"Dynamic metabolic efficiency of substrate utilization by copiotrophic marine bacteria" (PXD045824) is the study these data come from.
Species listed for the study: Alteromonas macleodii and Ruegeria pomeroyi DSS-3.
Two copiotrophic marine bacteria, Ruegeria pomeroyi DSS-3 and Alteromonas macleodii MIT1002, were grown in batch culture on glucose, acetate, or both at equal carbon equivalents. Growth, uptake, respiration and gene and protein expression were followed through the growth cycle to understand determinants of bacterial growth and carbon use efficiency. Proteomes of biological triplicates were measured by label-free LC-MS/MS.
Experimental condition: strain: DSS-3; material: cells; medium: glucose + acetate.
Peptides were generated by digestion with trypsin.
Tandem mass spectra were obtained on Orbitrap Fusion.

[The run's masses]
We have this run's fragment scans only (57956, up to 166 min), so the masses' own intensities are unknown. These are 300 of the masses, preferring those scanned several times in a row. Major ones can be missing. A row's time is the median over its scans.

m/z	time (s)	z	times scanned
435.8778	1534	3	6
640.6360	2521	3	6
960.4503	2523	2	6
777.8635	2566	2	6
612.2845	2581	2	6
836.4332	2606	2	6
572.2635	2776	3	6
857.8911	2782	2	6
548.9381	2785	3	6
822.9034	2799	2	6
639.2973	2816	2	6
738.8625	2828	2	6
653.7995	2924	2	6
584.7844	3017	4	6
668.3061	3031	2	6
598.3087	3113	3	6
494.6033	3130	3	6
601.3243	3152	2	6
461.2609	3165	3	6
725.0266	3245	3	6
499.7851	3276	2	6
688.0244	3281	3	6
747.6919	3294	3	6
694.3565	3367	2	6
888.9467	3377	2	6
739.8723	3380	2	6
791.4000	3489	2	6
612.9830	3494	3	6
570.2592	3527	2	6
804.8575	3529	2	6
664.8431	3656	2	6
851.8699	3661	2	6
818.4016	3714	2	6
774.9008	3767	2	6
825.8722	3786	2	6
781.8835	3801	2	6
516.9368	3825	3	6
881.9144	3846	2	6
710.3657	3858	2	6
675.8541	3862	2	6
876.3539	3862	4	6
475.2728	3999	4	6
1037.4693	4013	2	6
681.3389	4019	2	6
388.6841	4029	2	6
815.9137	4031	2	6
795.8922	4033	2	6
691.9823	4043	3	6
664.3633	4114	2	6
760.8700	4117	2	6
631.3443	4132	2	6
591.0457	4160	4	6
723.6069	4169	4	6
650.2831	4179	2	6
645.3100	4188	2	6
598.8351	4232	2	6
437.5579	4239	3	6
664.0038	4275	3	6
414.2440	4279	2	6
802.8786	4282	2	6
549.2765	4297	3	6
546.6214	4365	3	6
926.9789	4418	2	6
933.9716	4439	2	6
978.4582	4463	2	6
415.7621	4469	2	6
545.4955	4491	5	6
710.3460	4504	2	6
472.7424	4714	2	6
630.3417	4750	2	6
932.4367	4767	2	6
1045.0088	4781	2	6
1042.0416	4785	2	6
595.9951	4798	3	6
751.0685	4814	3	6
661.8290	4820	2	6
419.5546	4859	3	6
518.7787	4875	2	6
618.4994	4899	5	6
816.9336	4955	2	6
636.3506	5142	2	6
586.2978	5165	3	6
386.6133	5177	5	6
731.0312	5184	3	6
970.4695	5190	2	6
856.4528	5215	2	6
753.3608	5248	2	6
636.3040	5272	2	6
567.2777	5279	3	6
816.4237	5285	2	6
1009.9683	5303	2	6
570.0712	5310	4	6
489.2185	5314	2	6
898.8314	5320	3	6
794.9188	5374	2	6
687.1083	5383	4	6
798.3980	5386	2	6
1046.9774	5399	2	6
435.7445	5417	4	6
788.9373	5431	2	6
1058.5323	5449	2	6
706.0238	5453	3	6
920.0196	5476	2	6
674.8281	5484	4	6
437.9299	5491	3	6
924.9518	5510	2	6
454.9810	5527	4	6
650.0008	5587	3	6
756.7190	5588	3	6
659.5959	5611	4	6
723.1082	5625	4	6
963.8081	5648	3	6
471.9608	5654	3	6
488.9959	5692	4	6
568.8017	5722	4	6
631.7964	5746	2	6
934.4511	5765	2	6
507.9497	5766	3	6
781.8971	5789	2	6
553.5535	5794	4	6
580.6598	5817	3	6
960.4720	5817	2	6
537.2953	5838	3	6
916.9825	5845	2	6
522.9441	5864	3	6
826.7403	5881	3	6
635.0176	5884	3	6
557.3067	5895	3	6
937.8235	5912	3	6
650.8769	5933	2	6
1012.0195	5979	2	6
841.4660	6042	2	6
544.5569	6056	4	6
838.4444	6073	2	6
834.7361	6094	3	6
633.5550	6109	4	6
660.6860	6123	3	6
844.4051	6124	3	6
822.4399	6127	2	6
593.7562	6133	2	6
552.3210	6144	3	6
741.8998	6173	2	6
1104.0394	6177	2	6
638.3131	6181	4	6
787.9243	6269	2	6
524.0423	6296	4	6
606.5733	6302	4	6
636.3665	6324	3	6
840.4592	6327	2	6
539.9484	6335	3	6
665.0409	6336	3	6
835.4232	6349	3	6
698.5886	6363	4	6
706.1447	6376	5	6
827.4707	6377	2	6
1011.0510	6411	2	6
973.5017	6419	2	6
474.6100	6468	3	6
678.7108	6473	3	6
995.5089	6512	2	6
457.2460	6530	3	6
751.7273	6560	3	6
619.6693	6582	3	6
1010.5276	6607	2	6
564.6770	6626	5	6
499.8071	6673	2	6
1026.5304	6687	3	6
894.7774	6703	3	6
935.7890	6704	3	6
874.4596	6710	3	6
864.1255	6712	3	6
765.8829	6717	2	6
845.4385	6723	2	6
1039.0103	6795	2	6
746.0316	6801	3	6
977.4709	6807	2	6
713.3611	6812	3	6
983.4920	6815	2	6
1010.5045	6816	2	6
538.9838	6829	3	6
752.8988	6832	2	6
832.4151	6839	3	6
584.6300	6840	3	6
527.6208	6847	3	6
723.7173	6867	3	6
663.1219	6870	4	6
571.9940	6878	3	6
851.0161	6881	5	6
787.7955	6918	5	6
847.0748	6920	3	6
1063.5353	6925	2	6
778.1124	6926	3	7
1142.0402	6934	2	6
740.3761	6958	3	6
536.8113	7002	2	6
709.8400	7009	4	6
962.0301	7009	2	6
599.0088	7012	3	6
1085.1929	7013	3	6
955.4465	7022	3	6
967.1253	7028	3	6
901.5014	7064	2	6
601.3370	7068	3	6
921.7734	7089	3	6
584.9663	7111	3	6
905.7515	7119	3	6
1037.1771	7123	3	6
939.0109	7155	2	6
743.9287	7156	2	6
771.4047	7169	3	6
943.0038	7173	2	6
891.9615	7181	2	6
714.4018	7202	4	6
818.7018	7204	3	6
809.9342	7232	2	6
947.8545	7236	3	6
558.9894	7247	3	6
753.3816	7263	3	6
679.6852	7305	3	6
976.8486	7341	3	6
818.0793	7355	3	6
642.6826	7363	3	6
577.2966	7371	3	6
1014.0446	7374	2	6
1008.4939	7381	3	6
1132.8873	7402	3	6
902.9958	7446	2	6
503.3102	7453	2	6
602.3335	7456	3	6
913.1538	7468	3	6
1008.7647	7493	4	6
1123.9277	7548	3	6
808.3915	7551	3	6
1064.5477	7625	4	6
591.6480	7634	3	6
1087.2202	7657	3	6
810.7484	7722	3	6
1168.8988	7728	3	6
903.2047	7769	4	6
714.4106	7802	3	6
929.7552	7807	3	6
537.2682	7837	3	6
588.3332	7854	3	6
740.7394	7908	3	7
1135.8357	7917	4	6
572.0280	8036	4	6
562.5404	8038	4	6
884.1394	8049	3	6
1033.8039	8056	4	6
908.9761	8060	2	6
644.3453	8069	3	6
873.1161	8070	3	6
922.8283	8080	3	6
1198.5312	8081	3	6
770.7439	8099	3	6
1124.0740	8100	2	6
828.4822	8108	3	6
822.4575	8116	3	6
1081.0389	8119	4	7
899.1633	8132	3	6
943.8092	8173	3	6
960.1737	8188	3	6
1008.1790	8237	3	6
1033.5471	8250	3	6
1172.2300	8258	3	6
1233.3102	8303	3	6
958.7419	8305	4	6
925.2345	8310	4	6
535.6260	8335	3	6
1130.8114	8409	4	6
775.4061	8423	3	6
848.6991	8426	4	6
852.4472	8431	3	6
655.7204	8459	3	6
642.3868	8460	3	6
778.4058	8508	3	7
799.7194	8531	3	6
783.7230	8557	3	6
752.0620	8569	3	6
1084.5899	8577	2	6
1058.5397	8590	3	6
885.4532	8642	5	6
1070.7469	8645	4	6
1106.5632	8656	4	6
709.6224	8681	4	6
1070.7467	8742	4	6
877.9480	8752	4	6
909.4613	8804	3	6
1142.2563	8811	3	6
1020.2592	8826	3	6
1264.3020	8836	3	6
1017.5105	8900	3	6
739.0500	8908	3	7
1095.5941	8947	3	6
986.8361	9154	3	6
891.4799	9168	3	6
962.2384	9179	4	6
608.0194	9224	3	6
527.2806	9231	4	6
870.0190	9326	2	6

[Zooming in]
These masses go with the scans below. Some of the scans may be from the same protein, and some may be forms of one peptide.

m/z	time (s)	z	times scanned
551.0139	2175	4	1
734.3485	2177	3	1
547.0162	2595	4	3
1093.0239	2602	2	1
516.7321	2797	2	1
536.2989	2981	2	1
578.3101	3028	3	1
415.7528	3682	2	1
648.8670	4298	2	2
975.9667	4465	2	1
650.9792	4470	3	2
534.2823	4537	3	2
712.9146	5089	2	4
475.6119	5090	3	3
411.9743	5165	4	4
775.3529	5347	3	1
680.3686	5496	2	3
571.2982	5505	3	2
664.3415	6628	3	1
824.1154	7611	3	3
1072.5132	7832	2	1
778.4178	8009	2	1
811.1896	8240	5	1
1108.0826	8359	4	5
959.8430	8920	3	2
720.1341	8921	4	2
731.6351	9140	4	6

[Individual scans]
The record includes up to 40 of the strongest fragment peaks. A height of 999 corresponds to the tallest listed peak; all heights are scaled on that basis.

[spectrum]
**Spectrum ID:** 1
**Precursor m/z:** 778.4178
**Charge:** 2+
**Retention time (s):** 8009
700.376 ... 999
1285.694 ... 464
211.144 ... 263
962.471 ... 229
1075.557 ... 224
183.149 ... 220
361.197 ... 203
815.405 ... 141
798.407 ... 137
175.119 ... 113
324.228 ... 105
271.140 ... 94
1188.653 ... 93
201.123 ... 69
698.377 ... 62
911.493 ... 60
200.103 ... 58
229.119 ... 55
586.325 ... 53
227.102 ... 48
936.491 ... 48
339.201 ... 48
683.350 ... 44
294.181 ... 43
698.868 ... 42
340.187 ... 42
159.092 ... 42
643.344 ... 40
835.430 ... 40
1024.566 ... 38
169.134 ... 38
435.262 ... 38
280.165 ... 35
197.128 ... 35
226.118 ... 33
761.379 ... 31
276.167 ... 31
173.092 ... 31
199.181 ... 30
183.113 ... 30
Candidates: {"AAQPLLFDPLEWR": "firm, 99%"}
Protein: HTH DNA binding domain-containing protein (SPOA0290, Q5LKT9)
Ion assignments: 175.119 (y1) | 361.197 (y2) | 700.376 (y5) | 815.405 (y6) | 962.471 (y7) | 1075.557 (y8) | 1285.694 (y10) | 643.344 (y10++) | 271.140 (b3) | 683.350 (y5-NH3) | 698.377 (y11-H2O++) | 698.868 (y11-NH3++) | 183.149 (internal-PL-CO) | 200.103 (internal-AQ) | 211.144 (internal-PL) | 226.118 (internal-QP) | 324.228 (internal-PLL) | 339.201 (internal-QPL) | 340.187 (internal-PLE) | 586.325 (internal-PLLFD) | 159.092 (immonium W)

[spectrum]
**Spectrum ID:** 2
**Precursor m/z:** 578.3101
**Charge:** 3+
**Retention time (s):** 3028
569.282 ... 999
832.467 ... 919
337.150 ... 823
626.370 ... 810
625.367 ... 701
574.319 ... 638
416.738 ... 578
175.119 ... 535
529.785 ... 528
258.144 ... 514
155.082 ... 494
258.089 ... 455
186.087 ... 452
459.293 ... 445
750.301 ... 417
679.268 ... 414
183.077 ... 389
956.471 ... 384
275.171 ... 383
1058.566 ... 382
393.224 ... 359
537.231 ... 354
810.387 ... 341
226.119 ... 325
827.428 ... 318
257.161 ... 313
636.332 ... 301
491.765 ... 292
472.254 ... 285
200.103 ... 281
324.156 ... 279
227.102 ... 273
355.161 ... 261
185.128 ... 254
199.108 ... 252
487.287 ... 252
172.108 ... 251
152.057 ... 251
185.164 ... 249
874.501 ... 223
Candidates: {"ALGERFEPGFATAAVPV at M+1": "tentative, 45%", "something else": "tentative, 55%"}
Protein: Capsule polysaccharide biosynthesis protein (KBY27_21565, A0A9Q3ZRV1), if the peptide is right
Ion assignments: 832.467 (y9) | 1058.566 (y11) | 185.128 (b2)

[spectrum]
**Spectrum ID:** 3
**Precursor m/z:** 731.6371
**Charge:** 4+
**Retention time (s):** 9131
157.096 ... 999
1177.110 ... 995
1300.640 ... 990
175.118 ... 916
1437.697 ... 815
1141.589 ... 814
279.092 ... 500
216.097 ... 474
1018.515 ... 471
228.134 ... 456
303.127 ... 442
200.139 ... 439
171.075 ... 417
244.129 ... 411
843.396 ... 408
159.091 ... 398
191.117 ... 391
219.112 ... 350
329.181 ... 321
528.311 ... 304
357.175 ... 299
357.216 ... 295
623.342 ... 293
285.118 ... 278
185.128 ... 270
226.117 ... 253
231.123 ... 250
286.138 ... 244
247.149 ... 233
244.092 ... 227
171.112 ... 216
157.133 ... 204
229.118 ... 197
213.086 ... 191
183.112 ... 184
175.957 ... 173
Candidates: not identified

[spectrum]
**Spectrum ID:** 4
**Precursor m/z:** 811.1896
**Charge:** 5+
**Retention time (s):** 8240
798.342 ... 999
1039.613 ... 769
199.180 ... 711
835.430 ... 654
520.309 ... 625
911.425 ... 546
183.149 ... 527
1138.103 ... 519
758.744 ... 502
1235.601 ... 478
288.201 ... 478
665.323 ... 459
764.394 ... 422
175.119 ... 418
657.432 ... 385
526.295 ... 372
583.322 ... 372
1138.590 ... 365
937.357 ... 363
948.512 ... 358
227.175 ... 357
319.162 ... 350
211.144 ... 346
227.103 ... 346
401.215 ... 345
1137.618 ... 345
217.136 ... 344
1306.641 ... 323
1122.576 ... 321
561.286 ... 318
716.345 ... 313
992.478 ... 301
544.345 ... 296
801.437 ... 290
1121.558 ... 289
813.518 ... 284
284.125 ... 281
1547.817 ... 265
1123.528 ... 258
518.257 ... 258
Candidates: no peptide assigned

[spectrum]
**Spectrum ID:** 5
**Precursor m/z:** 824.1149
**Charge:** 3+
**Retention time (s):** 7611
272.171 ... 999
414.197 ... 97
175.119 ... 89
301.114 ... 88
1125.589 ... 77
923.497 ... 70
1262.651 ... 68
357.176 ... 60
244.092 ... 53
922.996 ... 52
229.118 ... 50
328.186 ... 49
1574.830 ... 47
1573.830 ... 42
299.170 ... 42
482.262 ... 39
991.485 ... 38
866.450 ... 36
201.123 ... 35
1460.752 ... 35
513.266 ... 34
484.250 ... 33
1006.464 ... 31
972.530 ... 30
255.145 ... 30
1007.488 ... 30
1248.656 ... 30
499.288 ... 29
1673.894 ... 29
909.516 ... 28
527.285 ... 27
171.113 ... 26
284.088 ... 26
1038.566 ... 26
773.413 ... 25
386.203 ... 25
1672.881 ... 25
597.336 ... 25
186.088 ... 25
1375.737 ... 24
Candidates: {"IGQDLVLAGDILHSEALQLPDPR": "firm, 99%"}
Protein: Metallo-beta-lactamase family protein (SPO2038, Q5LRT6)
Ion assignments: 175.119 (y1) | 272.171 (y2) | 484.250 (y4) | 597.336 (y5) | 909.516 (y8) | 1038.566 (y9) | 1125.589 (y10) | 1262.651 (y11) | 1375.737 (y12) | 866.450 (y16++) | 922.996 (y17++) | 972.530 (y18++) | 171.113 (b2) | 299.170 (b3) | 414.197 (b4) | 527.285 (b5) | 255.145 (y2-NH3) | 386.203 (a4) | 499.288 (a5) | 186.088 (internal-GQ) | 201.123 (internal-DL-CO) | 229.118 (internal-DL) | 244.092 (internal-QD) | 301.114 (internal-GQD) | 328.186 (internal-DLV) | 357.176 (internal-QDL) | 923.497 (y17++ isotope)

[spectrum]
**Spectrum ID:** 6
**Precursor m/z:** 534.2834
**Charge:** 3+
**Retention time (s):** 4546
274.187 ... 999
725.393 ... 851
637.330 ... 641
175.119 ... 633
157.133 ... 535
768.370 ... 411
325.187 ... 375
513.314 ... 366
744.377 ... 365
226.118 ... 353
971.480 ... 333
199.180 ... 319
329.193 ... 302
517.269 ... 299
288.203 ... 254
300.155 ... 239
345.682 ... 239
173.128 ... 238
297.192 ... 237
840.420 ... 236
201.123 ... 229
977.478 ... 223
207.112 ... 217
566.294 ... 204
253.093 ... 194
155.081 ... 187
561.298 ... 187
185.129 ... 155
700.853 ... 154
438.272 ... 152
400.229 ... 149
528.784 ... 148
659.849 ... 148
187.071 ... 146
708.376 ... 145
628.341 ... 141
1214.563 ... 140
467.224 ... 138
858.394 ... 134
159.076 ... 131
Candidates: {"LSLVRGDDDLGADVR": "good, 90%"}
Protein: Metallo-beta-lactamase family protein (SPO2038, Q5LRT6)
Ion assignments: 175.119 (y1) | 274.187 (y2) | 517.269 (y5) | 700.853 (y13++) | 744.377 (y14++) | 201.123 (b2) | 971.480 (b9) | 173.128 (a2)
Probable co-eluting peptide: ALPGAVIHDPDLAGPR [z=3] - 185.129 (b2) | 329.193 (y3) | 400.229 (y4) | 513.314 (y5) | 628.341 (y6) | 725.393 (y7) | 840.420 (y8) | 977.478 (y9)

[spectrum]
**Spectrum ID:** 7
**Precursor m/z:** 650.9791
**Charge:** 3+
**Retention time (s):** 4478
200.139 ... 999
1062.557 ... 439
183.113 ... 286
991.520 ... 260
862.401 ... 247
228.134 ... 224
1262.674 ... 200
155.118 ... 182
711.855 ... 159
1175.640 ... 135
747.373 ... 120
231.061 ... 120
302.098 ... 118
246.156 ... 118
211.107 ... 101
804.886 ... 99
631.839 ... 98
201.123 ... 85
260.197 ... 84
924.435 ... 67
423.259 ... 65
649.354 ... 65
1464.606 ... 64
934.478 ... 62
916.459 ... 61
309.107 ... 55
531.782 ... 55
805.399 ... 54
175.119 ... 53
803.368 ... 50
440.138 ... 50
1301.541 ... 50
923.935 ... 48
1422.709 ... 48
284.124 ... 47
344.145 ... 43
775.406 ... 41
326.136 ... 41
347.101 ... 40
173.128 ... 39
Candidates: {"NLDDAC[Carbamidomethyl]SIAGERPEYIK": "firm, 99%"}
Protein: Lipoprotein, putative (SPO3414, Q5LMZ8)
Ion assignments: 260.197 (y2) | 423.259 (y3) | 649.354 (y5) | 991.520 (y8) | 1062.557 (y9) | 531.782 (y9++) | 1175.640 (y10) | 1262.674 (y11) | 631.839 (y11++) | 1422.709 (y12) | 711.855 (y12++) | 747.373 (y13++) | 804.886 (y14++) | 862.401 (y15++) | 228.134 (b2) | 211.107 (b2-NH3) | 326.136 (b3-NH3) | 200.139 (a2) | 173.128 (internal-SI-CO) | 183.113 (internal-SI-H2O) | 201.123 (internal-SI) | 231.061 (internal-DD) | 302.098 (internal-DDA) | 344.145 (internal-LDD) | 347.101 (internal-DAC[Carbamidomethyl])

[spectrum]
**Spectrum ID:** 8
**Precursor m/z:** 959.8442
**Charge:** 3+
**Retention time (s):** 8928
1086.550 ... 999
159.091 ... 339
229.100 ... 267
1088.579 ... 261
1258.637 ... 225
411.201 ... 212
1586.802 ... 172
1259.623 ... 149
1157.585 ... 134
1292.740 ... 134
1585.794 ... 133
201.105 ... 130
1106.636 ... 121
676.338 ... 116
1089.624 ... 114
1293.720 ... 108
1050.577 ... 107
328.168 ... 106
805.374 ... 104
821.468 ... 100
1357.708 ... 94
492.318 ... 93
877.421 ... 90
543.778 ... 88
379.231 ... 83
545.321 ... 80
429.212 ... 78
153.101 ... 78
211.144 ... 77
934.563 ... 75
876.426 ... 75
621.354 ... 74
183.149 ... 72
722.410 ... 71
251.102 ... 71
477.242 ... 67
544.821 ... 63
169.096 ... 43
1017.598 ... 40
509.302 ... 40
Candidates: {"TPPALIEVLTAWPMVTAPLAEAQSGASR": "good, 90%"}
Protein: HTH DNA binding domain-containing protein (SPOA0290, Q5LKT9)
Ion assignments: 477.242 (y5) | 676.338 (y7) | 805.374 (y8) | 876.426 (y9) | 1086.550 (y11) | 543.778 (y11++) | 1157.585 (y12) | 1258.637 (y13) | 1357.708 (y14) | 1585.794 (y16) | 722.410 (b7) | 821.468 (b8) | 934.563 (b9) | 1106.636 (b11) | 1292.740 (b12) | 877.421 (y17-H2O++) | 1017.598 (b10-H2O) | 169.096 (internal-PA) | 183.149 (internal-PL-CO) | 201.105 (internal-PM-CO) | 211.144 (internal-PL) | 229.100 (internal-PM) | 328.168 (internal-PMV) | 379.231 (internal-PPAL) | 492.318 (internal-PPALI) | 159.091 (immonium W) | 1586.802 (y16 isotope)

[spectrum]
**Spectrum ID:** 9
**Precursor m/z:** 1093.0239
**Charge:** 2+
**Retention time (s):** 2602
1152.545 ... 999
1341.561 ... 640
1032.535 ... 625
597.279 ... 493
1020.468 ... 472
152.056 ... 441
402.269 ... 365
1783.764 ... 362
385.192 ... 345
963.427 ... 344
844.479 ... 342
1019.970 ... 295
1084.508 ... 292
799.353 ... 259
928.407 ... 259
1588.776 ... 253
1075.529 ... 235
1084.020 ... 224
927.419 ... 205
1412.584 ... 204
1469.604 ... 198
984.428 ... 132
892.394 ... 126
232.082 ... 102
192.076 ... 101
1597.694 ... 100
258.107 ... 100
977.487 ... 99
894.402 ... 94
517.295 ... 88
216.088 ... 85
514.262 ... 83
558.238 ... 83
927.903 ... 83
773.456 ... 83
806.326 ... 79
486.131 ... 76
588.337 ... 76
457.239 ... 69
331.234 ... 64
Candidates: {"GGGGRPDMAQGGGQDAGKADAAIK": "firm, 99%"}
Protein: Alanine--tRNA ligase (alaS, Q5LRU1)
Ion assignments: 331.234 (y3) | 402.269 (y4) | 517.295 (y5) | 588.337 (y6) | 773.456 (y8) | 844.479 (y9) | 1588.776 (y17) | 385.192 (b5) | 597.279 (b7) | 799.353 (b9) | 927.419 (b10) | 984.428 (b11) | 1341.561 (b15) | 1412.584 (b16) | 1469.604 (b17) | 1597.694 (b18) | 1783.764 (b20) | 892.394 (b20++) | 927.903 (b21++) | 963.427 (b22++) | 1019.970 (b23++) | 1084.020 (p-H2O++) | 1084.508 (p-NH3++) | 258.107 (internal-ADA) | 1020.468 (b23++ isotope)

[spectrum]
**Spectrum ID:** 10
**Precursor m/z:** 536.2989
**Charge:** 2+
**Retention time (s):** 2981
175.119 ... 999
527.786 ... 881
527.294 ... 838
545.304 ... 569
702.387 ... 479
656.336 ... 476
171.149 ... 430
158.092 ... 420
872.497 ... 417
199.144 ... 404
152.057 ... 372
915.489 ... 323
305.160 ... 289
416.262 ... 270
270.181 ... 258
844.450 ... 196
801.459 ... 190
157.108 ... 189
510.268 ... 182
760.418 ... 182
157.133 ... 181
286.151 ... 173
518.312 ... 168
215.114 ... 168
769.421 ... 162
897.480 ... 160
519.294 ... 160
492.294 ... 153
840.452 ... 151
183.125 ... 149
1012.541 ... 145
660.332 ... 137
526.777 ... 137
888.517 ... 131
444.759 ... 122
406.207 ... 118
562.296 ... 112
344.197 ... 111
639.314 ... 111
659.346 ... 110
Candidates: {"RAALDEIAGR": "firm, 99%"}
Protein: Metallo-beta-lactamase family protein (SPO2038, Q5LRT6)
Ion assignments: 175.119 (y1) | 416.262 (y4) | 545.304 (y5) | 660.332 (y6) | 844.450 (y8) | 915.489 (y9) | 527.294 (b5) | 656.336 (b6) | 769.421 (b7) | 840.452 (b8) | 897.480 (b9) | 157.108 (y1-H2O) | 158.092 (y1-NH3) | 215.114 (y2-NH3) | 286.151 (y3-NH3) | 510.268 (b5-NH3) | 639.314 (b6-NH3) | 527.786 (p-NH3++)

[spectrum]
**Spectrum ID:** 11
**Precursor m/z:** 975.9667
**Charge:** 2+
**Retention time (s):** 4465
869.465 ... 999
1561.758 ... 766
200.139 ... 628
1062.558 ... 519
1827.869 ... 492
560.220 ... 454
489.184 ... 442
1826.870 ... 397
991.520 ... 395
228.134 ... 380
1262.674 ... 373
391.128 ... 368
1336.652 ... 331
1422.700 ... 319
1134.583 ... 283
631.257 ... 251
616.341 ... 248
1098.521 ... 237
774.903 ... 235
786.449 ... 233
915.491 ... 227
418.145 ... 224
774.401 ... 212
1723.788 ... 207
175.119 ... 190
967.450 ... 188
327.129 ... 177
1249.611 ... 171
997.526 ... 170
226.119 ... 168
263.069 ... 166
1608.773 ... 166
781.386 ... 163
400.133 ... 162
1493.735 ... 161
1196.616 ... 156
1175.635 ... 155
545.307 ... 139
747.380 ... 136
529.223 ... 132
Same neutral mass as scan 7, at another charge and at about the same time. The peaks in common include that scan's b2, y8, y9, y10, y11, y12 and y13++.
Candidates: {"NLDDAC[Carbamidomethyl]SIAGERPEYIK": "firm, 99%"}
Protein: Lipoprotein, putative (SPO3414, Q5LMZ8)
Ion assignments: 991.520 (y8) | 1062.558 (y9) | 1175.635 (y10) | 1262.674 (y11) | 1422.700 (y12) | 1493.735 (y13) | 747.380 (y13++) | 1608.773 (y14) | 1723.788 (y15) | 228.134 (b2) | 529.223 (b5) | 200.139 (a2) | 967.450 (p-NH3++)

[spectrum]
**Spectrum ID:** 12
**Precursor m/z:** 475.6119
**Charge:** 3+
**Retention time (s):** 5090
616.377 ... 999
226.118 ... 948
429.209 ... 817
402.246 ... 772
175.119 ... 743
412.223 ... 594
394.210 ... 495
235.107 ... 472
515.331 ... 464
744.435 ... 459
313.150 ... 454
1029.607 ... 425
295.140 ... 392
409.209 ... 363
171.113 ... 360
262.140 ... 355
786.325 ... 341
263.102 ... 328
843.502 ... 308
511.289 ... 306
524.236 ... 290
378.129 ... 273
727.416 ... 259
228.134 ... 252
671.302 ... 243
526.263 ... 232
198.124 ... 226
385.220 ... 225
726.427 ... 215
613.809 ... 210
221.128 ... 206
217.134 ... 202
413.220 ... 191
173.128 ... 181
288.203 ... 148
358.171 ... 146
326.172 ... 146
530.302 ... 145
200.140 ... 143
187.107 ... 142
Candidates: {"AVPQSVVQTINIR": "firm, 99%"}
Protein: Heat shock protein, Hsp20 family (SPO0895, Q5LV07)
Ion assignments: 175.119 (y1) | 288.203 (y2) | 402.246 (y3) | 515.331 (y4) | 616.377 (y5) | 744.435 (y6) | 843.502 (y7) | 1029.607 (y9) | 171.113 (b2) | 385.220 (y3-NH3) | 726.427 (y6-H2O) | 727.416 (y6-NH3) | 295.140 (internal-PQS-H2O) | 313.150 (internal-PQS) | 511.289 (internal-PQSVV)
Probable co-eluting peptide: KNDAPLDFDFDK [z=3] - 262.140 (y2) | 358.171 (b3) | 409.209 (y3) | 429.209 (b4) | 524.236 (y4) | 526.263 (b5) | 671.302 (y5) | 786.325 (y6)

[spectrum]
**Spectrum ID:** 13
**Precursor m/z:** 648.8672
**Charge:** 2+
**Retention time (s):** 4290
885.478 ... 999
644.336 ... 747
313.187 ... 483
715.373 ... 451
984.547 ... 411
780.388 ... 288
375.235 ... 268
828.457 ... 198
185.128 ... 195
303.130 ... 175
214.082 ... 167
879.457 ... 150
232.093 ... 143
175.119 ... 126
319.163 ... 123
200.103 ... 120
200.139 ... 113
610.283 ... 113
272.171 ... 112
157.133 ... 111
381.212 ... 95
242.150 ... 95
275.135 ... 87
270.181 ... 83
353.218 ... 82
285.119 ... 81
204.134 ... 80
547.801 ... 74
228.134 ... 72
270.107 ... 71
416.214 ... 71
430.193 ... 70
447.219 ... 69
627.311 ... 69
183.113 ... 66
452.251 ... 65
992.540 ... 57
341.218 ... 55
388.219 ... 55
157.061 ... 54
Candidates: {"LAQVGLAPGDISR": "firm, 99%"}
Protein: Metallo-beta-lactamase family protein (SPO2038, Q5LRT6)
Ion assignments: 175.119 (y1) | 375.235 (y3) | 644.336 (y6) | 715.373 (y7) | 828.457 (y8) | 885.478 (y9) | 984.547 (y10) | 185.128 (b2) | 313.187 (b3) | 627.311 (y6-NH3) | 547.801 (y11-H2O++) | 452.251 (b5-NH3) | 157.133 (a2) | 200.103 (internal-AQ) | 200.139 (internal-QV-CO) | 228.134 (internal-QV) | 242.150 (internal-GLA) | 270.107 (internal-PGD) | 270.181 (internal-VGL) | 341.218 (internal-VGLA)
Probable co-eluting peptide: SSGALVGLYQDGK [z=2] - 204.134 (y2) | 232.093 (b3) | 303.130 (b4) | 319.163 (y3) | 416.214 (b5) | 447.219 (y4) | 610.283 (y5) | 780.388 (y7) | 879.457 (y8) | 992.540 (y9)

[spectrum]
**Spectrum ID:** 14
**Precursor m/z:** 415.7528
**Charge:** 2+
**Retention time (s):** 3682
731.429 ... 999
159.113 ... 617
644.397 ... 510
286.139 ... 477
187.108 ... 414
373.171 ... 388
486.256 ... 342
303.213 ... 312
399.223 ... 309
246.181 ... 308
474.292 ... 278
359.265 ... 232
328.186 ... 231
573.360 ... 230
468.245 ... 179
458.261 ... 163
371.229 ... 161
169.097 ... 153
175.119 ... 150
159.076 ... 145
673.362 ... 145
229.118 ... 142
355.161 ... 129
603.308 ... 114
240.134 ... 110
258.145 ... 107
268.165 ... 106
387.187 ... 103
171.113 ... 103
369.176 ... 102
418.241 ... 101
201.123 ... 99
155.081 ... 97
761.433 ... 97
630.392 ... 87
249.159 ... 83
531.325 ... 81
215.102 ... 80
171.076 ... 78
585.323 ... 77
Candidates: {"VSAVDLVK": "firm, 99%"}
Protein: Alanine--tRNA ligase (alaS, Q5LRU1)
Ion assignments: 246.181 (y2) | 359.265 (y3) | 474.292 (y4) | 573.360 (y5) | 644.397 (y6) | 731.429 (y7) | 187.108 (b2) | 258.145 (b3) | 585.323 (b6) | 169.097 (b2-H2O) | 240.134 (b3-H2O) | 159.113 (a2) | 159.076 (internal-SA) | 171.113 (internal-AV) | 201.123 (internal-DL-CO) | 215.102 (internal-VD) | 229.118 (internal-DL) | 286.139 (internal-AVD) | 328.186 (internal-VDL) | 373.171 (internal-SAVD) | 399.223 (internal-AVDL)
Probable co-eluting peptide: ESPGIMVIDKR [z=3] - 175.119 (y1) | 303.213 (y2) | 418.241 (y3) | 531.325 (y4) | 630.392 (y5) | 761.433 (y6)

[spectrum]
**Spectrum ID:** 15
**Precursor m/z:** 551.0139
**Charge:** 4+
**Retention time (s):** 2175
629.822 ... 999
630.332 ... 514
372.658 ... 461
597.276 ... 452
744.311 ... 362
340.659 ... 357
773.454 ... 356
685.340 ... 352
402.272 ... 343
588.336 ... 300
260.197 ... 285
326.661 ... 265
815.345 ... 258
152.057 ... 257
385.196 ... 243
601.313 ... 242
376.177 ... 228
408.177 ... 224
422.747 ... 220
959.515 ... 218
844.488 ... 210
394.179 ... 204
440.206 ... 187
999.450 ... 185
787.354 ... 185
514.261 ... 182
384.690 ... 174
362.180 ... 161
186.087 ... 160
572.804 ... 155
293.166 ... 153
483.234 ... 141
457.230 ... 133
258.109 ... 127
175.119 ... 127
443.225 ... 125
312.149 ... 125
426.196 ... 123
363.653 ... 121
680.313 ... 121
Against scan 9, the neutral mass is about 15.99 Da heavier. The peaks in common include scan 9's b5, b7, y4, y6, y8 and y9. Moved by the same mass: that scan's b9 to 815.345.
Candidates: {"GGGGRPDM[Oxidation]AQGGGQDAGKADAAIK": "firm, 99%"}
Protein: Alanine--tRNA ligase (alaS, Q5LRU1)
Ion assignments: 260.197 (y2) | 402.272 (y4) | 588.336 (y6) | 773.454 (y8) | 844.488 (y9) | 422.747 (y9++) | 959.515 (y10) | 572.804 (y12++) | 601.313 (y13++) | 629.822 (y14++) | 385.196 (b5) | 597.276 (b7) | 744.311 (b8) | 372.658 (b8++) | 815.345 (b9) | 408.177 (b9++) | 685.340 (y15-NH3++) | 680.313 (b8-CH4SO) | 363.653 (b8-H2O++) | 787.354 (a9) | 186.087 (internal-QG) | 258.109 (internal-ADA)

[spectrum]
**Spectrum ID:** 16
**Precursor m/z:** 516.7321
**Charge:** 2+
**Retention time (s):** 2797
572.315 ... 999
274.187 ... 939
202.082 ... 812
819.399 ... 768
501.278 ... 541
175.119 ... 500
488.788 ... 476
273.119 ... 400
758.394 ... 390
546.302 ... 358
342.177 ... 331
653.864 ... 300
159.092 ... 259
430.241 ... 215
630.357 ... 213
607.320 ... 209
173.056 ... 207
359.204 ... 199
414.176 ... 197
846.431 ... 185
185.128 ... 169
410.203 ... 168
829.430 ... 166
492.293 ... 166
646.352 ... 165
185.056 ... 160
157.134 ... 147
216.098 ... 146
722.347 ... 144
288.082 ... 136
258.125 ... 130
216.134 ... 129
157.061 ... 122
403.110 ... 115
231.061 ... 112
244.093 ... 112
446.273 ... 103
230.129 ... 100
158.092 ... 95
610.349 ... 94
Relative to scan 6, the neutral mass is about 568.38 Da lighter. Recurring here: scan 6's y1 and y2. Moved by the same mass: scan 6's b9 to 403.110 (b4 here).
Candidates: {"GDDDLGADVR": "firm, 99%"}
Protein: Metallo-beta-lactamase family protein (SPO2038, Q5LRT6)
Ion assignments: 175.119 (y1) | 274.187 (y2) | 630.357 (y6) | 173.056 (b2) | 288.082 (b3) | 403.110 (b4) | 158.092 (y1-NH3)

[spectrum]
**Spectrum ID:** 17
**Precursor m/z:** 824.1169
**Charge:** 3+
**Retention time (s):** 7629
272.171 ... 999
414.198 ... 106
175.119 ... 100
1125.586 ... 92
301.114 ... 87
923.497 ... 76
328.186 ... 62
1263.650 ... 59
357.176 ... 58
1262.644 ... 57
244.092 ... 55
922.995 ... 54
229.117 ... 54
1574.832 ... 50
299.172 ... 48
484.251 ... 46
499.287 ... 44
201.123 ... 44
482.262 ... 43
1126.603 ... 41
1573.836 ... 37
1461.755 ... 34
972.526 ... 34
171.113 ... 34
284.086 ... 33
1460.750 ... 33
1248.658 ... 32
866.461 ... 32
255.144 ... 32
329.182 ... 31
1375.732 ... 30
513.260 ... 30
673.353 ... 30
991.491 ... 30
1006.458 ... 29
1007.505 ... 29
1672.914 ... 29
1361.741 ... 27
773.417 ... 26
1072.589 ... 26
The same precursor as scan 5 and at about the same time. Shared peaks include that scan's y2, y4, y10, y11, y12, y16++, y17++ and y18++.
Candidates: {"IGQDLVLAGDILHSEALQLPDPR": "firm, 99%"}
Protein: Metallo-beta-lactamase family protein (SPO2038, Q5LRT6)
Ion assignments: 175.119 (y1) | 272.171 (y2) | 484.251 (y4) | 1125.586 (y10) | 1262.644 (y11) | 1375.732 (y12) | 866.461 (y16++) | 922.995 (y17++) | 972.526 (y18++) | 171.113 (b2) | 299.172 (b3) | 414.198 (b4) | 255.144 (y2-NH3) | 201.123 (internal-DL-CO) | 229.117 (internal-DL) | 244.092 (internal-QD) | 301.114 (internal-GQD) | 328.186 (internal-DLV) | 357.176 (internal-QDL) | 923.497 (y17++ isotope) | 1263.650 (y11 isotope)

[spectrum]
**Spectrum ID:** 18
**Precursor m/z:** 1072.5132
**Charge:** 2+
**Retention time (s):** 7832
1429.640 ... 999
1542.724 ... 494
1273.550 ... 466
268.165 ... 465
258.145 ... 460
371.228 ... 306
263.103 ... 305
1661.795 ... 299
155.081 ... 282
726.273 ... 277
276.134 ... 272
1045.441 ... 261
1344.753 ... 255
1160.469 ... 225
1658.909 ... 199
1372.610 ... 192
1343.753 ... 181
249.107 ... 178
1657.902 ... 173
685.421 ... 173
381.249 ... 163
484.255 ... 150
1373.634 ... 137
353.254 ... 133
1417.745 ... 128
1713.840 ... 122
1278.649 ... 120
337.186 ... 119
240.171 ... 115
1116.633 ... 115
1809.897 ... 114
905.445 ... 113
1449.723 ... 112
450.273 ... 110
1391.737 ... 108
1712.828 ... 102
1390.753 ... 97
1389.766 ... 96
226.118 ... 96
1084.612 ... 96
Candidates: {"LSGGPAPDTGGWAEGLAGFLDR": "tentative, 45%", "something else": "tentative, 55%"}
Protein: HTH DNA binding domain-containing protein (SPOA0290, Q5LKT9), if the peptide is right
Ion assignments: 1449.723 (y14) | 1661.795 (y16) | 258.145 (b3)

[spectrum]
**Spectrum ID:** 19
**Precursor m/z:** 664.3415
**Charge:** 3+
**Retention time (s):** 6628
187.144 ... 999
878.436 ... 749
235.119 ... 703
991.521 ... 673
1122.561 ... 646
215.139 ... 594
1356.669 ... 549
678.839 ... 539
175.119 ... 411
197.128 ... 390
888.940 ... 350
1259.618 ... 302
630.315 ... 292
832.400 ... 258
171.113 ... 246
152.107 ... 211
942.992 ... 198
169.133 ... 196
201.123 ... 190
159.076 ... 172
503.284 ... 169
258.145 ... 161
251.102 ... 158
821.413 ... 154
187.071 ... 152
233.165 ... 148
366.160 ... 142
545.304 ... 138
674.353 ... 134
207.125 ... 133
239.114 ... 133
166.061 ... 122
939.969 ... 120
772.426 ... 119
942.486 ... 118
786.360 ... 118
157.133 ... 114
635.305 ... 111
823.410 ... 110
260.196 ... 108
Candidates: {"LTLGSYPHMLGFEQLER": "firm, 99%"}
Protein: Heat shock protein, Hsp20 family (SPO0895, Q5LV07)
Ion assignments: 175.119 (y1) | 545.304 (y4) | 674.353 (y5) | 821.413 (y6) | 878.436 (y7) | 991.521 (y8) | 1122.561 (y9) | 1259.618 (y10) | 630.315 (y10++) | 1356.669 (y11) | 678.839 (y11++) | 832.400 (y14++) | 888.940 (y15++) | 215.139 (b2) | 197.128 (b2-H2O) | 187.144 (a2) | 171.113 (internal-LG) | 207.125 (internal-PH-CO) | 235.119 (internal-PH) | 251.102 (internal-SY) | 258.145 (internal-LGS) | 366.160 (internal-PHM)

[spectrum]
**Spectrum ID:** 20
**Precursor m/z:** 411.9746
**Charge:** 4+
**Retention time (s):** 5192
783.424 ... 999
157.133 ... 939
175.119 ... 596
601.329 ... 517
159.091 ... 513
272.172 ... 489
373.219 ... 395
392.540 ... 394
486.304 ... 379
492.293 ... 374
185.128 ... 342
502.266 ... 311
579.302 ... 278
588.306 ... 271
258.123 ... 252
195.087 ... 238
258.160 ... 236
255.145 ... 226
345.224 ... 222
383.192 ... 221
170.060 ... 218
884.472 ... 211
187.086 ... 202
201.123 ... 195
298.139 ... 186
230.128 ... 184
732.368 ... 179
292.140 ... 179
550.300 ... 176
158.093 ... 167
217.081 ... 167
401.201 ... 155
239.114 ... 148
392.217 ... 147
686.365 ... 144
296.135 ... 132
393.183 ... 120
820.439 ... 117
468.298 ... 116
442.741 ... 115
Candidates: {"VWALPGHTPGHFGLR": "firm, 99%"}
Protein: Metallo-beta-lactamase family protein (SPO2038, Q5LRT6)
Ion assignments: 175.119 (y1) | 345.224 (y3) | 492.293 (y4) | 783.424 (y7) | 392.217 (y7++) | 884.472 (y8) | 442.741 (y8++) | 588.306 (y11++) | 392.540 (y11+++) | 158.093 (y1-NH3) | 502.266 (y9-H2O++) | 579.302 (y11-H2O++) | 258.160 (a2) | 195.087 (internal-GH) | 230.128 (internal-WA-CO) | 239.114 (internal-HT) | 258.123 (internal-WA) | 292.140 (internal-PGH) | 296.135 (internal-GHT) | 159.091 (immonium W)
Probable co-eluting peptide: AIDTVMDLTPR [z=3] - 185.128 (b2) | 272.172 (y2) | 373.219 (y3) | 401.201 (b4) | 486.304 (y4) | 601.329 (y5) | 732.368 (y6)

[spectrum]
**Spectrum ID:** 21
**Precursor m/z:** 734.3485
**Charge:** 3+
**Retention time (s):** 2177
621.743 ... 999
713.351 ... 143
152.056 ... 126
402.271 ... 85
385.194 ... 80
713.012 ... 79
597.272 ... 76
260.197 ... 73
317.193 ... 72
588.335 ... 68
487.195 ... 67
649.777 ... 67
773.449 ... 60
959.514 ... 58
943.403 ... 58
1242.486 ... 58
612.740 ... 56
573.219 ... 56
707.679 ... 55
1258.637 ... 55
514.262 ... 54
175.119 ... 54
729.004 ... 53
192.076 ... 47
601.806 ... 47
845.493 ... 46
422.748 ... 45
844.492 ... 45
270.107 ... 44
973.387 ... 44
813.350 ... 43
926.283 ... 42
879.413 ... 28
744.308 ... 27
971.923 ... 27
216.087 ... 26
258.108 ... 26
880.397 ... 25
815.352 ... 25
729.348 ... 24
Same neutral mass as scan 15, in a different charge state and at about the same time. Recurring here: that scan's b9, y2, y4, y6, y8, y9, y9++ and y10.
Candidates: {"GGGGRPDM[Oxidation]AQGGGQDAGKADAAIK": "good, 90%"}
Protein: Alanine--tRNA ligase (alaS, Q5LRU1)
Ion assignments: 260.197 (y2) | 402.271 (y4) | 588.335 (y6) | 773.449 (y8) | 844.492 (y9) | 422.748 (y9++) | 959.514 (y10) | 1258.637 (y14) | 385.194 (b5) | 597.272 (b7) | 744.308 (b8) | 815.352 (b9) | 943.403 (b10) | 713.012 (p-CH4SO+++) | 258.108 (internal-ADA) | 713.351 (p-CH4SO+++ isotope) | 845.493 (y9 isotope)

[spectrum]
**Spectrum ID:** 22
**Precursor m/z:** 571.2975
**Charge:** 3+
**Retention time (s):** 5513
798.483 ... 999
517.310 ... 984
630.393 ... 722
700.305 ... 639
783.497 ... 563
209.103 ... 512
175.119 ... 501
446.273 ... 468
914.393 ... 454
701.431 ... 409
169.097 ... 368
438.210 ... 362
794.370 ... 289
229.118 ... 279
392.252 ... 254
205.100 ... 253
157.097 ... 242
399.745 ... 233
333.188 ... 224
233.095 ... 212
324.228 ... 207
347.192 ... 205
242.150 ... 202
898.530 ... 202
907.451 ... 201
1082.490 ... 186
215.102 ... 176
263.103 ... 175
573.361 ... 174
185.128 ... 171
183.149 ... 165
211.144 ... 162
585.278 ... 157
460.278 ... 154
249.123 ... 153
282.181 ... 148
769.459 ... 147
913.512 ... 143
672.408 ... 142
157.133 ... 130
Candidates: {"HATQFDVDPALALASR": "firm, 99%"}
Protein: Metallo-beta-lactamase family protein (SPO2038, Q5LRT6)
Ion assignments: 175.119 (y1) | 333.188 (y3) | 446.273 (y4) | 517.310 (y5) | 630.393 (y6) | 701.431 (y7) | 798.483 (y8) | 399.745 (y8++) | 913.512 (y9) | 209.103 (b2) | 438.210 (b4) | 585.278 (b5) | 700.305 (b6) | 914.393 (b8) | 1082.490 (b10) | 157.133 (internal-AL-CO) | 169.097 (internal-PA) | 185.128 (internal-AL) | 215.102 (internal-DV) | 263.103 (internal-FD) | 282.181 (internal-PAL)
Probable co-eluting peptide: GALDPILIAEK [z=2] - 242.150 (b3) | 347.192 (y3) | 460.278 (y4) | 573.361 (y5) | 783.497 (y7) | 898.530 (y8)

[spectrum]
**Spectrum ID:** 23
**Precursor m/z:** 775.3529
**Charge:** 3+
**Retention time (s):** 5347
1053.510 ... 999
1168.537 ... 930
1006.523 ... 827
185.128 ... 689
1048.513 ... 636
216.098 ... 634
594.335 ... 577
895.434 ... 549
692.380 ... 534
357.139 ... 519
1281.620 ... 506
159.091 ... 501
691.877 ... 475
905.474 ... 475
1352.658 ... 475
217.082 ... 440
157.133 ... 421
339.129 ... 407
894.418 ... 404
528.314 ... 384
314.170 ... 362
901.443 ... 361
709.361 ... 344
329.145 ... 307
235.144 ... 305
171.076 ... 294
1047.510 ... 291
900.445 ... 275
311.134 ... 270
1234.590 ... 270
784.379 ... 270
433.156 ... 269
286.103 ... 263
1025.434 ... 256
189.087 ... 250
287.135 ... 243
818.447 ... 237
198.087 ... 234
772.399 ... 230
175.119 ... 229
Candidates: {"QSSAYGYSQALDGTWDQYRK": "good, 90%"}
Protein: Lipoprotein, putative (SPO3414, Q5LMZ8)
Ion assignments: 594.335 (y4) | 709.361 (y5) | 895.434 (y6) | 1053.510 (y8) | 1168.537 (y9) | 1281.620 (y10) | 1352.658 (y11) | 784.379 (y13++) | 894.418 (y15++) | 216.098 (b2) | 198.087 (b2-H2O) | 286.103 (b3-NH3) | 357.139 (b4-NH3) | 1025.434 (b10-H2O) | 287.135 (internal-SQA) | 159.091 (immonium W)
Probable co-eluting peptide: LAEWFEENPNVAK [z=2] - 185.128 (b2) | 314.170 (b3) | 528.314 (y5) | 900.445 (y8) | 1047.510 (y9)

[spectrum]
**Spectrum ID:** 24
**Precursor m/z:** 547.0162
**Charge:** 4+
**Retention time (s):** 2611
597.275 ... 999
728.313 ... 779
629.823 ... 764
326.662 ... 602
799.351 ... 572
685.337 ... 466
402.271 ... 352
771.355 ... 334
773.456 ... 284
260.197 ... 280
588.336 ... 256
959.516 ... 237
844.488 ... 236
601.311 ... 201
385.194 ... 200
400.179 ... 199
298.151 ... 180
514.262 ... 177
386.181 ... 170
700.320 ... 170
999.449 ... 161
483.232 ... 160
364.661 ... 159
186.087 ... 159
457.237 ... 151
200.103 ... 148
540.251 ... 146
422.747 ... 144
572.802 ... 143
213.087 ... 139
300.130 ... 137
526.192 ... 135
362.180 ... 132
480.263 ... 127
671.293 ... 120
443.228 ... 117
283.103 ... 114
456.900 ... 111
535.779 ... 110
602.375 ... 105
Same neutral mass as scan 9, in a different charge state and at about the same time. The peaks in common include scan 9's b5, b7, b9, y4, y6, y8 and y9.
Candidates: {"GGGGRPDMAQGGGQDAGKADAAIK": "firm, 99%"}
Protein: Alanine--tRNA ligase (alaS, Q5LRU1)
Ion assignments: 260.197 (y2) | 402.271 (y4) | 588.336 (y6) | 773.456 (y8) | 844.488 (y9) | 422.747 (y9++) | 959.516 (y10) | 480.263 (y10++) | 572.802 (y12++) | 601.311 (y13++) | 629.823 (y14++) | 385.194 (b5) | 597.275 (b7) | 728.313 (b8) | 364.661 (b8++) | 799.351 (b9) | 400.179 (b9++) | 535.779 (y11-NH3++) | 685.337 (y15-NH3++) | 700.320 (a8) | 771.355 (a9) | 186.087 (internal-QG) | 200.103 (internal-AQ) | 213.087 (internal-PD) | 300.130 (internal-QGGG)

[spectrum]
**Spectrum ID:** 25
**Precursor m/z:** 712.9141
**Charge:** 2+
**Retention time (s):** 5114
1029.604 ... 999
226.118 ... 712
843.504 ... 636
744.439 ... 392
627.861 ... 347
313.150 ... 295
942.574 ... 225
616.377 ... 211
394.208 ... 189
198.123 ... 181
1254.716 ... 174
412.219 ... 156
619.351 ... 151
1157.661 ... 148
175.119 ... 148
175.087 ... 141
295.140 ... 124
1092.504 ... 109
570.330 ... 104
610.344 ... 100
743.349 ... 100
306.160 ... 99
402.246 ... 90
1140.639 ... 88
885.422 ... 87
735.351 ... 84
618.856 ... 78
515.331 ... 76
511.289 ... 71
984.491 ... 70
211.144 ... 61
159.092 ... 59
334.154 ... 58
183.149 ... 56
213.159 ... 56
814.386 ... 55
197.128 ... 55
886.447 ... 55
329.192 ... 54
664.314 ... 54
Same neutral mass as scan 12, in a different charge state and at about the same time. Shared peaks include that scan's y1, y3, y4, y5, y6, y7 and y9.
Candidates: {"AVPQSVVQTINIR": "firm, 99%"}
Protein: Heat shock protein, Hsp20 family (SPO0895, Q5LV07)
Ion assignments: 175.119 (y1) | 402.246 (y3) | 515.331 (y4) | 616.377 (y5) | 744.439 (y6) | 843.504 (y7) | 942.574 (y8) | 1029.604 (y9) | 1157.661 (y10) | 1254.716 (y11) | 627.861 (y11++) | 1140.639 (y10-NH3) | 570.330 (y10-H2O++) | 618.856 (y11-H2O++) | 619.351 (y11-NH3++) | 197.128 (internal-VP) | 198.123 (internal-PQ-CO) | 226.118 (internal-PQ) | 295.140 (internal-PQS-H2O) | 313.150 (internal-PQS) | 412.219 (internal-VPQS) | 511.289 (internal-PQSVV)

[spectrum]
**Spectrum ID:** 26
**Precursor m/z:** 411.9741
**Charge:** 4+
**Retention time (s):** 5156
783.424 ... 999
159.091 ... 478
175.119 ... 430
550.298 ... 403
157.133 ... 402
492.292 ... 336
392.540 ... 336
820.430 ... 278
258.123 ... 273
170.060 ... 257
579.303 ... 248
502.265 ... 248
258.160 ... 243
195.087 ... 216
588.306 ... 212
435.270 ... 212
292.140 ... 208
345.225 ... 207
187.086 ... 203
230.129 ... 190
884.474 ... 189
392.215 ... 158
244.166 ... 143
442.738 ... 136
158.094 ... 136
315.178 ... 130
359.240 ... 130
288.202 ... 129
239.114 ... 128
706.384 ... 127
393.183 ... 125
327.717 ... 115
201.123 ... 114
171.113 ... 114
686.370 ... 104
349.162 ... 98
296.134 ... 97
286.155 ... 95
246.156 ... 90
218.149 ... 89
The same precursor as scan 20. Shared peaks include scan 20's y3, y4, y7, y7++, y8, y8++, y11++ and y11+++.
Candidates: {"VWALPGHTPGHFGLR": "firm, 99%"}
Protein: Metallo-beta-lactamase family protein (SPO2038, Q5LRT6)
Ion assignments: 175.119 (y1) | 288.202 (y2) | 345.225 (y3) | 492.292 (y4) | 315.178 (y5++) | 686.370 (y6) | 783.424 (y7) | 392.215 (y7++) | 884.474 (y8) | 442.738 (y8++) | 588.306 (y11++) | 392.540 (y11+++) | 286.155 (b2) | 158.094 (y1-NH3) | 502.265 (y9-H2O++) | 579.303 (y11-H2O++) | 258.160 (a2) | 195.087 (internal-GH) | 230.129 (internal-WA-CO) | 239.114 (internal-HT) | 258.123 (internal-WA) | 292.140 (internal-PGH) | 296.134 (internal-GHT) | 159.091 (immonium W)
Probable co-eluting peptide: LGLKNGVDFLR [z=3] - 171.113 (b2) | 435.270 (y3) | 550.298 (y4) | 706.384 (y6) | 820.430 (y7)

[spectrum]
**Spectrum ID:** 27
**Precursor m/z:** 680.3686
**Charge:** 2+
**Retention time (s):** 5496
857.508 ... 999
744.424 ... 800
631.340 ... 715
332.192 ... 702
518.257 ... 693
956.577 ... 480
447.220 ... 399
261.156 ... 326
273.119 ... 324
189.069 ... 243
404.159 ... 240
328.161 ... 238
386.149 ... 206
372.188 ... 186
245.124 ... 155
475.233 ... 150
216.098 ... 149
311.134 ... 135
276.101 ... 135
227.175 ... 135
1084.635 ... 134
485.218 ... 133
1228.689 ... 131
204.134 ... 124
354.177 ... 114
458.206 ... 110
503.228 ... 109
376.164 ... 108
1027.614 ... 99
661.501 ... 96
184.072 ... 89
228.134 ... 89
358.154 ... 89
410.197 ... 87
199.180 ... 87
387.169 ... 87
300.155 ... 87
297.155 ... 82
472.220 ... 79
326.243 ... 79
Candidates: {"MGSGAVLLIADAGGK": "firm, 99%"}
Protein: Alanine--tRNA ligase (alaS, Q5LRU1)
Ion assignments: 204.134 (y2) | 261.156 (y3) | 332.192 (y4) | 447.220 (y5) | 518.257 (y6) | 631.340 (y7) | 744.424 (y8) | 857.508 (y9) | 956.577 (y10) | 1027.614 (y11) | 1084.635 (y12) | 1228.689 (y14) | 189.069 (b2) | 276.101 (b3) | 404.159 (b5) | 503.228 (b6) | 386.149 (b5-H2O) | 485.218 (b6-H2O) | 376.164 (a5) | 475.233 (a6) | 199.180 (internal-LL-CO) | 216.098 (internal-SGA) | 227.175 (internal-LL) | 228.134 (internal-GAV) | 273.119 (internal-GSGA) | 300.155 (internal-IAD) | 326.243 (internal-VLL)

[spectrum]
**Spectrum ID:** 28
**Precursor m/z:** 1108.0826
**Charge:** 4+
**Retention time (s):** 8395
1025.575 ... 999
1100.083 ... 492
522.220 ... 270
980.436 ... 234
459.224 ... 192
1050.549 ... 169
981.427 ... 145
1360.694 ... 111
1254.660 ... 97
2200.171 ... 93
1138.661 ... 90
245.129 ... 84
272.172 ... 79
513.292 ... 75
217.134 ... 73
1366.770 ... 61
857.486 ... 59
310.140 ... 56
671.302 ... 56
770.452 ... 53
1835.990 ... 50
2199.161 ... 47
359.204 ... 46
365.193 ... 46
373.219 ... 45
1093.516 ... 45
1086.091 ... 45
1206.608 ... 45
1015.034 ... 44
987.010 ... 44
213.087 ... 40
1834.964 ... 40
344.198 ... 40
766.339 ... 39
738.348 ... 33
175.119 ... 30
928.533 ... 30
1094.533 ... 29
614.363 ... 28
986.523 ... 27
Candidates: none found

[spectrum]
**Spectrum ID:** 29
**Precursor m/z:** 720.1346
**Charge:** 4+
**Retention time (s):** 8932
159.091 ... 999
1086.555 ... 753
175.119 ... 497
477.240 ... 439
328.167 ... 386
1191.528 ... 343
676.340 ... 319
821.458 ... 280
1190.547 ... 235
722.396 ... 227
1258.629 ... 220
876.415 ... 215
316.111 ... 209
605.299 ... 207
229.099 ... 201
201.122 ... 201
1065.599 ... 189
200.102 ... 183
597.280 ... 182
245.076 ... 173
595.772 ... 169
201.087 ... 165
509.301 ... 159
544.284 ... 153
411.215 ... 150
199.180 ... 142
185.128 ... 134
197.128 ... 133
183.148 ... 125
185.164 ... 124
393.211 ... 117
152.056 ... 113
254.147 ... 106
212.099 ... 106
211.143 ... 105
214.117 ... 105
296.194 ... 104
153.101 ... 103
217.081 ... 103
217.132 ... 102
Same neutral mass as scan 8, at another charge and at about the same time. Shared peaks include that scan's b7, y5, y7, y9, y11 and y13.
Candidates: {"TPPALIEVLTAWPMVTAPLAEAQSGASR": "good, 90%"}
Protein: HTH DNA binding domain-containing protein (SPOA0290, Q5LKT9)
Ion assignments: 175.119 (y1) | 477.240 (y5) | 605.299 (y6) | 676.340 (y7) | 876.415 (y9) | 1086.555 (y11) | 1258.629 (y13) | 722.396 (b7) | 183.148 (internal-PL-CO) | 185.128 (internal-AL) | 200.102 (internal-AQ) | 201.087 (internal-AE) | 201.122 (internal-VT) | 211.143 (internal-PL) | 229.099 (internal-PM) | 328.167 (internal-PMV) | 159.091 (immonium W)

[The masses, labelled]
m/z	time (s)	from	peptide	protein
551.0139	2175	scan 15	GGGGRPDM[Oxidation]AQGGGQDAGKADAAIK	alaS
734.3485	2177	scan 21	GGGGRPDM[Oxidation]AQGGGQDAGKADAAIK	alaS
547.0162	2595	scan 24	GGGGRPDMAQGGGQDAGKADAAIK	alaS
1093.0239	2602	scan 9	GGGGRPDMAQGGGQDAGKADAAIK	alaS
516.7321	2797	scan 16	GDDDLGADVR	Metallo-beta-lactamase family protein (Q5LRT6)
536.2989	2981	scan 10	RAALDEIAGR	Metallo-beta-lactamase family protein (Q5LRT6)
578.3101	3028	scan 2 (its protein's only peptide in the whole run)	ALGERFEPGFATAAVPV at M+1 (only a guess)	Capsule polysaccharide biosynthesis protein (A0A9Q3ZRV1), if the peptide is right (rests on one peptide)
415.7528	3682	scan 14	VSAVDLVK	alaS
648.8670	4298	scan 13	LAQVGLAPGDISR	Metallo-beta-lactamase family protein (Q5LRT6)
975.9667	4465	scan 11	NLDDAC[Carbamidomethyl]SIAGERPEYIK	Lipoprotein, putative (Q5LMZ8)
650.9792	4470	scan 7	NLDDAC[Carbamidomethyl]SIAGERPEYIK	Lipoprotein, putative (Q5LMZ8)
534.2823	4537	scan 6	LSLVRGDDDLGADVR	Metallo-beta-lactamase family protein (Q5LRT6)
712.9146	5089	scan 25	AVPQSVVQTINIR	Heat shock protein, Hsp20 family (Q5LV07)
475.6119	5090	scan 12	AVPQSVVQTINIR	Heat shock protein, Hsp20 family (Q5LV07)
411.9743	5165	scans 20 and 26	VWALPGHTPGHFGLR	Metallo-beta-lactamase family protein (Q5LRT6)
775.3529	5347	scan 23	QSSAYGYSQALDGTWDQYRK	Lipoprotein, putative (Q5LMZ8)
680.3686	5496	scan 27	MGSGAVLLIADAGGK	alaS
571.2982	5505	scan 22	HATQFDVDPALALASR	Metallo-beta-lactamase family protein (Q5LRT6)
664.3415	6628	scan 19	LTLGSYPHMLGFEQLER	Heat shock protein, Hsp20 family (Q5LV07)
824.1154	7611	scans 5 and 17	IGQDLVLAGDILHSEALQLPDPR	Metallo-beta-lactamase family protein (Q5LRT6)
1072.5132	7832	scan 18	LSGGPAPDTGGWAEGLAGFLDR (only a guess)	HTH DNA binding domain-containing protein (Q5LKT9), if the peptide is right
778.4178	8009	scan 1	AAQPLLFDPLEWR	HTH DNA binding domain-containing protein (Q5LKT9)
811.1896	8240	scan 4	unknown	-
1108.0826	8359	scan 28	unknown	-
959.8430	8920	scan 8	TPPALIEVLTAWPMVTAPLAEAQSGASR	HTH DNA binding domain-containing protein (Q5LKT9)
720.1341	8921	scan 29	TPPALIEVLTAWPMVTAPLAEAQSGASR	HTH DNA binding domain-containing protein (Q5LKT9)
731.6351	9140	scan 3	unknown	-

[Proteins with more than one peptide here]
- Scans 1, 8 and 29: 2 peptides of HTH DNA binding domain-containing protein (SPOA0290, Q5LKT9). These scans cover residues 50-62 and 296-323 of its 355 residues. Scan 18 may belong here too.
- Scans 5, 6, 10, 13, 16, 17, 20, 22 and 26: 7 peptides of Metallo-beta-lactamase family protein (SPO2038, Q5LRT6). These scans cover residues 87-99 and 154-232 of its 261 residues.
- Scans 7, 11 and 23: 2 peptides of Lipoprotein, putative (SPO3414, Q5LMZ8). These scans cover residues 27-43 and 89-108 of its 196 residues.
- Scans 9, 14, 15, 21, 24 and 27: 3 peptides of Alanine--tRNA ligase (alaS, Q5LRU1). These scans cover residues 813-827, 842-849 and 859-882 of its 890 residues.
- Scans 12, 19 and 25: 2 peptides of Heat shock protein, Hsp20 family (SPO0895, Q5LV07). These scans cover residues 4-20 and 123-135 of its 137 residues.